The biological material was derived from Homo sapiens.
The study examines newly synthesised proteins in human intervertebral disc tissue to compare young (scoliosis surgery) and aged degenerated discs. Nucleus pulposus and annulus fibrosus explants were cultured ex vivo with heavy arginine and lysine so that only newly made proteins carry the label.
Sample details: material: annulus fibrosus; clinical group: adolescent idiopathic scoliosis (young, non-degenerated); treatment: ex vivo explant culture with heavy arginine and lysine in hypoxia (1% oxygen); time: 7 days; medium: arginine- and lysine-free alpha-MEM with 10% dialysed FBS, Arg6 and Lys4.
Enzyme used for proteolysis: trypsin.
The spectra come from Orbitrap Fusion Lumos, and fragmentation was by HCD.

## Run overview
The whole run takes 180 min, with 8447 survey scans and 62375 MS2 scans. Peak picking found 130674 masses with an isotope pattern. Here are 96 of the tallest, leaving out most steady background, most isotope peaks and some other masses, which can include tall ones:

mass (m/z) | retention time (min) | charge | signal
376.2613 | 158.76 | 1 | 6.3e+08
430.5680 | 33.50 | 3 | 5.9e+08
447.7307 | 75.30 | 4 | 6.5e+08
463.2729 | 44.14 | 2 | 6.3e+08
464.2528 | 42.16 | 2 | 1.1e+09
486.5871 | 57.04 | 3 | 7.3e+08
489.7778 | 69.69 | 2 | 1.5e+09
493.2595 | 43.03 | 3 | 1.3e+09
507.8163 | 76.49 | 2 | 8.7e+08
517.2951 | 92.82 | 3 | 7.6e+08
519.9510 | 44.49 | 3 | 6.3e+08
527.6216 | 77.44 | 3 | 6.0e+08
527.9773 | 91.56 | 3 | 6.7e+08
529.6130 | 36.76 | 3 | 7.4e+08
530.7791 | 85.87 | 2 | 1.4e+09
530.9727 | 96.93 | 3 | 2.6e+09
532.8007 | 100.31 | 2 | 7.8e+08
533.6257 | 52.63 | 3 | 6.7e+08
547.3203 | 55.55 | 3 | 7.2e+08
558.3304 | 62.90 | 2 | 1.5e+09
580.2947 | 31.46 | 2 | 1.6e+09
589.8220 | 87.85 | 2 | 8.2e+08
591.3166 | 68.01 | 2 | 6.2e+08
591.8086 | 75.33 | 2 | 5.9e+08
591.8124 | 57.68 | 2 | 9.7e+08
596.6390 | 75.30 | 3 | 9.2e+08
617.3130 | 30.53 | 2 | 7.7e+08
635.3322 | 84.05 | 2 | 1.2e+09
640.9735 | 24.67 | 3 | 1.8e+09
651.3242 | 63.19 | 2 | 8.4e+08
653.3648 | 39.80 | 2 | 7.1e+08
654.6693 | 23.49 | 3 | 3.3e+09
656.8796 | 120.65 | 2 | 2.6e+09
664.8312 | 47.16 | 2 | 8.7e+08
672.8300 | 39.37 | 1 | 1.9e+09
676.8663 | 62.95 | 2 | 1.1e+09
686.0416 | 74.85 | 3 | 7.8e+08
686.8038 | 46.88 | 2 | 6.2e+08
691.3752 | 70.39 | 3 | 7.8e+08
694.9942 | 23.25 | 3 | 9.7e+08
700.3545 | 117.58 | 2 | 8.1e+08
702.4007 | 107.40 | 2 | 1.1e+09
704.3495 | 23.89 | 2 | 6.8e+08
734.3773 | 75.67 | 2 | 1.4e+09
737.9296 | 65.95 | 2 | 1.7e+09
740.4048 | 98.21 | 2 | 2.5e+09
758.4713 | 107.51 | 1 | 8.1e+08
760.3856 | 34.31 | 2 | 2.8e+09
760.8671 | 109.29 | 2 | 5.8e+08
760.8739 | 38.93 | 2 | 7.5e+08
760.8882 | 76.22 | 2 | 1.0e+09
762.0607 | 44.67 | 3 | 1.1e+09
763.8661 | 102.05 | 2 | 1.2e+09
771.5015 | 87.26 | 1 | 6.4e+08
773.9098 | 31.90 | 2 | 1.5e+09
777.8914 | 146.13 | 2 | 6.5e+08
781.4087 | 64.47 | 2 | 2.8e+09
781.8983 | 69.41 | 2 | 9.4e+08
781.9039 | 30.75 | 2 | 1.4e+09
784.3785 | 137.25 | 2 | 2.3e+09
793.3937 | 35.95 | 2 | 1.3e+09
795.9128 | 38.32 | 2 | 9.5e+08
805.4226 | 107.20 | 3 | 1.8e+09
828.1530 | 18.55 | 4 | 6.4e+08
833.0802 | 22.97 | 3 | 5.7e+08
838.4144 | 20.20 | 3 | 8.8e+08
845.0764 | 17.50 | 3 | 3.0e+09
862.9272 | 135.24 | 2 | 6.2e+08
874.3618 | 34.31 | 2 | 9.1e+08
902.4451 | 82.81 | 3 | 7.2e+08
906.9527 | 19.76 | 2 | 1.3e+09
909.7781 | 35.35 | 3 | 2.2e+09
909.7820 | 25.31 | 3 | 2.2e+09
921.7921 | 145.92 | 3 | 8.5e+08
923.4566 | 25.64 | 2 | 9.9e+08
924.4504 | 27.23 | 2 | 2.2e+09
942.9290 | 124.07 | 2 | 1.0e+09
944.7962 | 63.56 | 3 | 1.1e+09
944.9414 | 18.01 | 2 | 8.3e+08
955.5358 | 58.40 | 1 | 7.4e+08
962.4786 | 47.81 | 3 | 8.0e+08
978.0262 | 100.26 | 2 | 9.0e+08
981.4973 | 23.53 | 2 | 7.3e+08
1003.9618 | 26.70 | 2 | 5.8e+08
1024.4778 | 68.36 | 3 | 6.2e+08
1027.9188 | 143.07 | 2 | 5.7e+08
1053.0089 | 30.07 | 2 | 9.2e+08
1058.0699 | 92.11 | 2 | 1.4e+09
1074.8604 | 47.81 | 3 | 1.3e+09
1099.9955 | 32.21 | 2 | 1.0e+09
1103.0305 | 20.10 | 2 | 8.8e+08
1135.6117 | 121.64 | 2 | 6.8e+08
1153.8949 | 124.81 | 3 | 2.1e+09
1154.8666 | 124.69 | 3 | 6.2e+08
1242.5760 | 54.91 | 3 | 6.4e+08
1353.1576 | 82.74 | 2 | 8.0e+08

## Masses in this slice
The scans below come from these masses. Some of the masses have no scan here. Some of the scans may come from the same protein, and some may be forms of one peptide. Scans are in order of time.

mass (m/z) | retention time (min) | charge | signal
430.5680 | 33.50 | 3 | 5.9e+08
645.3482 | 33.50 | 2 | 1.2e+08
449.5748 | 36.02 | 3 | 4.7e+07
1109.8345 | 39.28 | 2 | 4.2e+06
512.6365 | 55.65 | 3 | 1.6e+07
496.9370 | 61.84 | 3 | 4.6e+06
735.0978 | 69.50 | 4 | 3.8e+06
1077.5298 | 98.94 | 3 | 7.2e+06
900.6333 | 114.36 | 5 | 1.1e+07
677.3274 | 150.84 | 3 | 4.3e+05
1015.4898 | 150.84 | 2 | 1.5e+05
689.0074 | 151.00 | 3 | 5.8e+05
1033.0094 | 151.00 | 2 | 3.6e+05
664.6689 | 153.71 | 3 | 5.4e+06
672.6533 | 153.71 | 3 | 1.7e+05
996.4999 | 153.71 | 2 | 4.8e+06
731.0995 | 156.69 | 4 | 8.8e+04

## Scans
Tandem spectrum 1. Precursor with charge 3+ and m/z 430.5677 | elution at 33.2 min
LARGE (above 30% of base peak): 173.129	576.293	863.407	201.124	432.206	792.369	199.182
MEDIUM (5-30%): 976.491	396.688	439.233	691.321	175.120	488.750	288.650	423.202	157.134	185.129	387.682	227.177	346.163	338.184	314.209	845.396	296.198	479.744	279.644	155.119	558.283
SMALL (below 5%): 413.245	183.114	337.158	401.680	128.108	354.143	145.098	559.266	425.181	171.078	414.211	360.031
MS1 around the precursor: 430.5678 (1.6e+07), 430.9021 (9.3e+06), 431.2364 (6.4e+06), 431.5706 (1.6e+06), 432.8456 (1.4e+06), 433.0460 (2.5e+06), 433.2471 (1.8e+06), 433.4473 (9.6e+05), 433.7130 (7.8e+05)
Fragment matches: 175.12 = y(1); 338.18 = y(2); 439.23 = y(3); 576.29 = y(4); 288.65 = y(4)^2; 691.32 = y(5); 346.16 = y(5)^2; 792.37 = y(6); 396.69 = y(6)^2; 863.41 = y(7); 432.21 = y(7)^2; 976.49 = y(8); 488.75 = y(8)^2; 201.12 = b(2); 314.21 = b(3); 558.28 = y(4)-H2O; 559.27 = y(4)-NH3; 279.64 = y(4)-H2O^2; 337.16 = y(5)-H2O^2; 387.68 = y(6)-H2O^2; 845.40 = y(7)-H2O; 423.20 = y(7)-H2O^2; 479.74 = y(8)-H2O^2; 183.11 = b(2)-H2O; 296.20 = b(3)-H2O; 173.13 = a(2); 157.13 = int. IA-CO; 185.13 = int. IA; 199.18 = int. II-CO; 227.18 = int. II; 354.14 = int. TDH; 425.18 = int. ATDH
Candidate peptides:
  LSIIATDHTYR, probability 99%
From: Collagen alpha-1(VI) chain (COL6A1, P12109)

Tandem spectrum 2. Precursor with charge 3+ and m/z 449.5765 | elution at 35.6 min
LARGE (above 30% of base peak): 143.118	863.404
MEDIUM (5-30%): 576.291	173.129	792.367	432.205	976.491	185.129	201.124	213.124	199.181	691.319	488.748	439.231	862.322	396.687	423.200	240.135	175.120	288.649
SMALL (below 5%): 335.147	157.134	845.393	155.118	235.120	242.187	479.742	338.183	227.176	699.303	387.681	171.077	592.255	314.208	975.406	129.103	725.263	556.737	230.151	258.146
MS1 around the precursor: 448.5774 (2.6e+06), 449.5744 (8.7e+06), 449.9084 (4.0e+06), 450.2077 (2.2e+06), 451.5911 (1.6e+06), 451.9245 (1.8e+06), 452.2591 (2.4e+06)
Fragment matches: no ion series assigned
Candidate peptides: unknown

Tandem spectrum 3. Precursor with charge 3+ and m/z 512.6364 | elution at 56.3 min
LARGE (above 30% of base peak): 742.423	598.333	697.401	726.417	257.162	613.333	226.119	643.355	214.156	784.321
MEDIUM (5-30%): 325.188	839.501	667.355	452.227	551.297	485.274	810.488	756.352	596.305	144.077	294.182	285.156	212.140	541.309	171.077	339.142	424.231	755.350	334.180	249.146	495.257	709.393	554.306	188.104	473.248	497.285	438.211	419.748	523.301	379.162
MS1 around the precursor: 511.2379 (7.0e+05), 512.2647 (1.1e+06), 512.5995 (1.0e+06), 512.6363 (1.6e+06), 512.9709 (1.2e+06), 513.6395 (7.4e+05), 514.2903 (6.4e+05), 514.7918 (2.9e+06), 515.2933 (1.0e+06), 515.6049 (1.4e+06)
Fragment matches: 541.31 = y(5); 598.33 = y(6); 697.40 = y(7); 810.49 = y(8); 485.27 = b(4); 613.33 = b(5); 726.42 = b(6); 839.50 = b(7); 523.30 = y(5)-H2O; 226.12 = b(2)-NH3; 596.31 = b(5)-NH3; 709.39 = b(6)-NH3; 339.14 = int. GGSH
Candidate peptides:
  [Carbamidomethyl]-KGLEQLLVGGSHLK, probability 25%
  KGLE[Carbamidomethyl]QLLVGGSHLK, probability 5%
  anything else, probability 70%
Same sequence; the site is what is uncertain.
From: Collagen alpha-1(VI) chain (COL6A1, P12109), if the peptide is right

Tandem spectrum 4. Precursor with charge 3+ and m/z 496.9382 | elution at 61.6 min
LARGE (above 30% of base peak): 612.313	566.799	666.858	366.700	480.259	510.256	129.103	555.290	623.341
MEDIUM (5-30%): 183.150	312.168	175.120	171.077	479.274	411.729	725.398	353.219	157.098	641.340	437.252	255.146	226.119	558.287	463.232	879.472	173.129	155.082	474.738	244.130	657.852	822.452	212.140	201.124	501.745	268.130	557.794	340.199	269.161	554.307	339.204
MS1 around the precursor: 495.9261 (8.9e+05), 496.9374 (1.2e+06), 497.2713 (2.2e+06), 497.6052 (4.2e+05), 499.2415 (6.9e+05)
Fragment matches: 175.12 = y(1); 366.70 = y(5)^2; 474.74 = y(7)^2; 510.26 = y(8)^2; 566.80 = y(9)^2; 623.34 = y(10)^2; 666.86 = y(11)^2; 157.10 = b(1); 244.13 = b(2); 657.85 = b(11)^2; 501.75 = y(8)-NH3^2; 557.79 = y(9)-H2O^2; 558.29 = y(9)-NH3^2; 226.12 = b(2)-H2O; 339.20 = b(3)-H2O; 129.10 = a(1); 173.13 = int. SI-CO; 201.12 = int. SI
Candidate peptides:
  [Carbamyl]-LSIIATDHTYRR, probability 85%
  anything else, probability 15%
From: Collagen alpha-1(VI) chain (COL6A1, P12109)

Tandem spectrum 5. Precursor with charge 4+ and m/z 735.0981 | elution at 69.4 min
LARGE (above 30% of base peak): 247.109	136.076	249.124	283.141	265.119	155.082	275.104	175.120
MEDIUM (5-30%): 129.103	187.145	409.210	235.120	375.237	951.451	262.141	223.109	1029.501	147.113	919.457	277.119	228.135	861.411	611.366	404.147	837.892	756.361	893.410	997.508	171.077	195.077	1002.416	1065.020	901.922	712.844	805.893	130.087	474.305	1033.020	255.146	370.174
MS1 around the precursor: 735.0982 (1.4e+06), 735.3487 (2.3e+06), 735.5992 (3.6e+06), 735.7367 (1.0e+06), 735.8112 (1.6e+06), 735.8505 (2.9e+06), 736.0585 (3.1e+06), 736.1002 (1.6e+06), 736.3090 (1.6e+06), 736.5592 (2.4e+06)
Fragment matches: 175.12 = y(1); 375.24 = y(3); 474.31 = y(4); 611.37 = y(5); 712.84 = y(11)^2; 756.36 = y(12)^2; 837.89 = y(13)^2; 901.92 = y(14)^2; 951.45 = y(15)^2; 1029.50 = y(17)^2; 1065.02 = y(18)^2; 277.12 = b(2); 805.89 = y(13)-CH4SO^2; 893.41 = y(14)-NH3^2; 919.46 = y(15)-CH4SO^2; 997.51 = y(17)-CH4SO^2; 1033.02 = y(18)-CH4SO^2; 249.12 = a(2); 228.14 = int. AGV; 283.14 = int. PGQ; 370.17 = int. PGQS; 136.08 = immonium Y
Candidate peptides:
  FEPGQSYAGVVQYSH[Carbamidomethyl]SQM[Oxidation]QEHVSLR, probability 55%
  FEPGQSYAGVVQYSHSQM[Oxidation]QE[Carbamidomethyl]HVSLR, probability 15%
  anything else, probability 30%
Same sequence; the site is what is uncertain.
From: Collagen alpha-1(VI) chain (COL6A1, P12109), if the peptide is right

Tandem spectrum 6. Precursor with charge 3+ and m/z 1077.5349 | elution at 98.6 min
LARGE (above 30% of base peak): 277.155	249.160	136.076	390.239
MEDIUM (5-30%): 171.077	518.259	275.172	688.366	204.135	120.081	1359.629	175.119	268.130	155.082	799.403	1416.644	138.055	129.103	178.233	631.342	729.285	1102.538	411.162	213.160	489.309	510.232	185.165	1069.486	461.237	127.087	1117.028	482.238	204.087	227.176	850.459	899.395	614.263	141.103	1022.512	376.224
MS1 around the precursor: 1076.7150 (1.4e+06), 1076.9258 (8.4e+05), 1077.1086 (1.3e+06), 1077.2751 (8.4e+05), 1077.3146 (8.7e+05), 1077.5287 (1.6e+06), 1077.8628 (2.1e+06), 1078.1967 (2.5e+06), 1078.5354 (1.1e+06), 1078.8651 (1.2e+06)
Fragment matches: no ion series assigned
Candidate peptides: unknown

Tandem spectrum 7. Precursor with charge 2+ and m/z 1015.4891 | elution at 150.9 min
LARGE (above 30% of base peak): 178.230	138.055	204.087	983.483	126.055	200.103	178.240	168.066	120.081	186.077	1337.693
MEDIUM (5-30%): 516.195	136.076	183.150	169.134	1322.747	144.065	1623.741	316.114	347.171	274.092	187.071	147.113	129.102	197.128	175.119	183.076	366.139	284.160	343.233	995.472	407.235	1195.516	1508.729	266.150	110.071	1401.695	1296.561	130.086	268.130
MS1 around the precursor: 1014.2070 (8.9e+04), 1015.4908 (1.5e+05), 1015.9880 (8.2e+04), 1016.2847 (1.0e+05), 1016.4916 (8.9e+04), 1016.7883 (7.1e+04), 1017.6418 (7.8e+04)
Fragment matches: 147.11 = y(1); 407.24 = y(3); 1401.70 = y(12); 187.07 = b(2); 316.11 = b(3); 516.20 = b(5); 1195.52 = b(11); 1296.56 = b(12); 1508.73 = b(14); 1623.74 = b(15); 129.10 = y(1)-H2O; 130.09 = y(1)-NH3; 343.23 = y(3)-CH4SO; 1337.69 = y(12)-CH4SO; 983.48 = precursor-CH4SO^2
Candidate peptides:
  DAEEAISQTIDTIVDM[Oxidation]IK and a sodium ion in place of a proton (+21.982 Da), position not fixed by the fragments, probability 90%
From: Collagen alpha-1(VI) chain (COL6A1, P12109)

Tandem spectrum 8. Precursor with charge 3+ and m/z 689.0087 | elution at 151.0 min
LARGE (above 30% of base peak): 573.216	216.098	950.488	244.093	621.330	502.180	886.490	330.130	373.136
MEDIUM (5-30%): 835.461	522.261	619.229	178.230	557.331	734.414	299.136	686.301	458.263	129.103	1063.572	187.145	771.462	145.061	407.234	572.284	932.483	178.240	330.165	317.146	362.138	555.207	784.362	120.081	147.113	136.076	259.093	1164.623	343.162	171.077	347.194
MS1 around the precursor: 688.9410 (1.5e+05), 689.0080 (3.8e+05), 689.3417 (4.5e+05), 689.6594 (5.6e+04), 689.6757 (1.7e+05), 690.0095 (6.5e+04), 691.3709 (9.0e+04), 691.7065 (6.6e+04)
Fragment matches: 147.11 = y(1); 407.23 = y(3); 522.26 = y(4); 621.33 = y(5); 734.41 = y(6); 835.46 = y(7); 950.49 = y(8); 1063.57 = y(9); 1164.62 = y(10); 244.09 = b(2); 373.14 = b(3); 502.18 = b(4); 573.22 = b(5); 686.30 = b(6); 129.10 = y(1)-H2O; 458.26 = y(4)-CH4SO; 557.33 = y(5)-CH4SO; 771.46 = y(7)-CH4SO; 886.49 = y(8)-CH4SO; 932.48 = y(8)-H2O; 555.21 = b(5)-H2O; 145.06 = a(1); 216.10 = a(2); 259.09 = int. EE; 299.14 = int. SQT-H2O; 317.15 = int. SQT; 330.13 = int. AEE; 330.17 = int. TID; 362.14 = int. VDM[Oxidation]
Candidate peptides:
  [Carbamidomethyl]-DAEEAISQTIDTIVDM[Oxidation]IK, probability 70%
  anything else, probability 30%
From: Collagen alpha-1(VI) chain (COL6A1, P12109), if the peptide is right

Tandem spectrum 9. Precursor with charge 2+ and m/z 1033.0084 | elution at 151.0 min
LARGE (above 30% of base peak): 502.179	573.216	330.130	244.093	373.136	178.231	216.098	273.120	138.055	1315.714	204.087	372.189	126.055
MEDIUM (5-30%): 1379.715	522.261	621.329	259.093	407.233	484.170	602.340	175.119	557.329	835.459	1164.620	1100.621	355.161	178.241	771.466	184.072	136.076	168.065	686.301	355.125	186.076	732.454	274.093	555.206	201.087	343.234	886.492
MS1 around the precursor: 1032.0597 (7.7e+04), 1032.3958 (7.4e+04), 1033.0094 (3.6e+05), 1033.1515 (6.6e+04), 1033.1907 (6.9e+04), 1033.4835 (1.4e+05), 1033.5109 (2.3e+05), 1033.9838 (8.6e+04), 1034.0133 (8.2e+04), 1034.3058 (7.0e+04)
Fragment matches: 407.23 = y(3); 522.26 = y(4); 621.33 = y(5); 835.46 = y(7); 1164.62 = y(10); 1379.72 = y(12); 244.09 = b(2); 373.14 = b(3); 502.18 = b(4); 573.22 = b(5); 686.30 = b(6); 343.23 = y(3)-CH4SO; 557.33 = y(5)-CH4SO; 771.47 = y(7)-CH4SO; 886.49 = y(8)-CH4SO; 1100.62 = y(10)-CH4SO; 1315.71 = y(12)-CH4SO; 355.13 = b(3)-H2O; 484.17 = b(4)-H2O; 555.21 = b(5)-H2O; 216.10 = a(2); 201.09 = int. AE; 259.09 = int. EE; 330.13 = int. AEE
Candidate peptides:
  [Carbamidomethyl]-DAEEAISQTIDTIVDM[Oxidation]IK, probability 65%
  D[Carbamidomethyl]AEEAISQTIDTIVDM[Oxidation]IK, probability 5%
  anything else, probability 30%
Same sequence; the site is what is uncertain.
From: Collagen alpha-1(VI) chain (COL6A1, P12109), if the peptide is right

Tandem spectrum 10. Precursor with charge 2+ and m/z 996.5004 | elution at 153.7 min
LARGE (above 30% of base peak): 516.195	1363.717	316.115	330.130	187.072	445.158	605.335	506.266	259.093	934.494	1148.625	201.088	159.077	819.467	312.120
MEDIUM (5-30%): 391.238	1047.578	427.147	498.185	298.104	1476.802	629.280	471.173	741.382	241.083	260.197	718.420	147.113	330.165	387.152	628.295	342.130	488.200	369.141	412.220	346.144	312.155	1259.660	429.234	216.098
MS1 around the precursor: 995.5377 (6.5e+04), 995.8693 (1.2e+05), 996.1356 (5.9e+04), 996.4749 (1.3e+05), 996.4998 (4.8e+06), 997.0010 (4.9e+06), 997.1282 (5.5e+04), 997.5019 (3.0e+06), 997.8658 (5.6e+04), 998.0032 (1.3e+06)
Against scan 7, the neutral mass is about 37.98 Da lighter. Recurring here: that scan's b(2), b(3), b(5) and y(1). Moved by the same mass: scan 7's y(12) to 1363.72.
Fragment matches: 147.11 = y(1); 260.20 = y(2); 391.24 = y(3); 506.27 = y(4); 605.34 = y(5); 718.42 = y(6); 819.47 = y(7); 934.49 = y(8); 1047.58 = y(9); 1148.63 = y(10); 1363.72 = y(12); 1476.80 = y(13); 187.07 = b(2); 316.12 = b(3); 445.16 = b(4); 516.20 = b(5); 629.28 = b(6); 1259.66 = y(11)-NH3; 298.10 = b(3)-H2O; 427.15 = b(4)-H2O; 498.19 = b(5)-H2O; 159.08 = a(2); 488.20 = a(5); 201.09 = int. AE; 216.10 = int. SQ; 241.08 = int. EE-H2O; 259.09 = int. EE; 312.12 = int. AEE-H2O; 312.16 = int. TID-H2O; 330.13 = int. AEE; 330.17 = int. TID; 346.14 = int. VDM; 429.23 = int. DTIV
Candidate peptides:
  DAEEAISQTIDTIVDMIK, probability 99%
From: Collagen alpha-1(VI) chain (COL6A1, P12109)

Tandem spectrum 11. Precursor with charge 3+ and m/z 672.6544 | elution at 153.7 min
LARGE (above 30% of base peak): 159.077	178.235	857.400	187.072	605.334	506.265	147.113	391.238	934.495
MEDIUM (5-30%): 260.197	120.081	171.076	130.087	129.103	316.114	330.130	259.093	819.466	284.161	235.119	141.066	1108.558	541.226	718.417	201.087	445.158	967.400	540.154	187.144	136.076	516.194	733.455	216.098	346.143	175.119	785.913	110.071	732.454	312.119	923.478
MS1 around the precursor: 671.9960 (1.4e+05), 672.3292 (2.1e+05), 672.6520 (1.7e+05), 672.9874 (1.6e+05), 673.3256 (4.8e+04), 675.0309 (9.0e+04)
Compared with scan 10, this peptide measures about 23.96 Da heavier. Recurring here: scan 10's y(1), y(2), y(3), y(4), y(5), y(6), y(7) and y(8). Moved by the same mass: scan 10's b(5) to 540.15.
Fragment matches: 147.11 = y(1); 260.20 = y(2); 391.24 = y(3); 506.27 = y(4); 605.33 = y(5); 718.42 = y(6); 819.47 = y(7); 934.50 = y(8); 187.07 = b(2); 316.11 = b(3); 540.15 = b(5); 129.10 = y(1)-H2O; 130.09 = y(1)-NH3; 159.08 = a(2); 201.09 = int. AE; 216.10 = int. SQ; 346.14 = int. VDM
Candidate peptides:
  DAEEAISQTIDTIVDMIK + an aluminium ion in place of three protons (+23.958 Da) (site open), probability 90%
From: Collagen alpha-1(VI) chain (COL6A1, P12109)

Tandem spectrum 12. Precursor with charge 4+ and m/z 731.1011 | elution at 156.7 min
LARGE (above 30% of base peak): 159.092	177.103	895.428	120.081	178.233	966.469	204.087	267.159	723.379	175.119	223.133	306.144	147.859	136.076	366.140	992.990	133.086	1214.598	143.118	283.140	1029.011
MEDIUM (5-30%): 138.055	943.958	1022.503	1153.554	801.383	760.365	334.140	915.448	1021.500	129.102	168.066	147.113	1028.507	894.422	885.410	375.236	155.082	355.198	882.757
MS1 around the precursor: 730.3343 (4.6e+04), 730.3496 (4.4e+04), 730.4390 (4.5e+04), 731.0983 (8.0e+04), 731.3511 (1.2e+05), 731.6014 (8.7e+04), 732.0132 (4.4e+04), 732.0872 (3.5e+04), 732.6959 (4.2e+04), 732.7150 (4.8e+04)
Fragment matches: no ion series assigned
Candidate peptides: unidentified

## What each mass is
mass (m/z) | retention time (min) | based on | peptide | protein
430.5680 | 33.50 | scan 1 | LSIIATDHTYR | COL6A1
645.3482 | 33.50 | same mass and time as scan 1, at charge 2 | LSIIATDHTYR | COL6A1
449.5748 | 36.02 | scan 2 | no label | -
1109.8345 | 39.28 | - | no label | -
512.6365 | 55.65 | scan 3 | [Carbamidomethyl]-KGLEQLLVGGSHLK (only a guess) | COL6A1, if the peptide is right
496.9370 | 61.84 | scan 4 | [Carbamyl]-LSIIATDHTYRR | COL6A1
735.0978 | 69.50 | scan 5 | FEPGQSYAGVVQYSH[Carbamidomethyl]SQM[Oxidation]QEHVSLR (uncertain) | COL6A1, if the peptide is right
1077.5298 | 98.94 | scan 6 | no label | -
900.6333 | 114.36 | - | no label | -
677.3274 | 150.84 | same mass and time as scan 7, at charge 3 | DAEEAISQTIDTIVDM[Oxidation]IK with a sodium ion in place of a proton (+21.982 Da); the site is not settled | COL6A1
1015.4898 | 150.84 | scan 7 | DAEEAISQTIDTIVDM[Oxidation]IK plus a sodium ion in place of a proton (+21.982 Da), site not determined | COL6A1
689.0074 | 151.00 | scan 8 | [Carbamidomethyl]-DAEEAISQTIDTIVDM[Oxidation]IK (uncertain) | COL6A1, if the peptide is right
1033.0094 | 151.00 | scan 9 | [Carbamidomethyl]-DAEEAISQTIDTIVDM[Oxidation]IK (uncertain) | COL6A1, if the peptide is right
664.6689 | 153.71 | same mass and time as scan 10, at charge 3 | DAEEAISQTIDTIVDMIK | COL6A1
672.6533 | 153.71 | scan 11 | DAEEAISQTIDTIVDMIK with an aluminium ion in place of three protons (+23.958 Da) (unlocalised) | COL6A1
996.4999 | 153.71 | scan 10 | DAEEAISQTIDTIVDMIK | COL6A1
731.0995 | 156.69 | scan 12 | no label | -

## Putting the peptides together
- Scans 1, 4, 7, 10 and 11: 3 peptides of Collagen alpha-1(VI) chain (COL6A1, P12109). These scans cover residues 200-211 and 223-240 of its 1028 residues. Scans 3, 5, 8 and 9 may belong here too.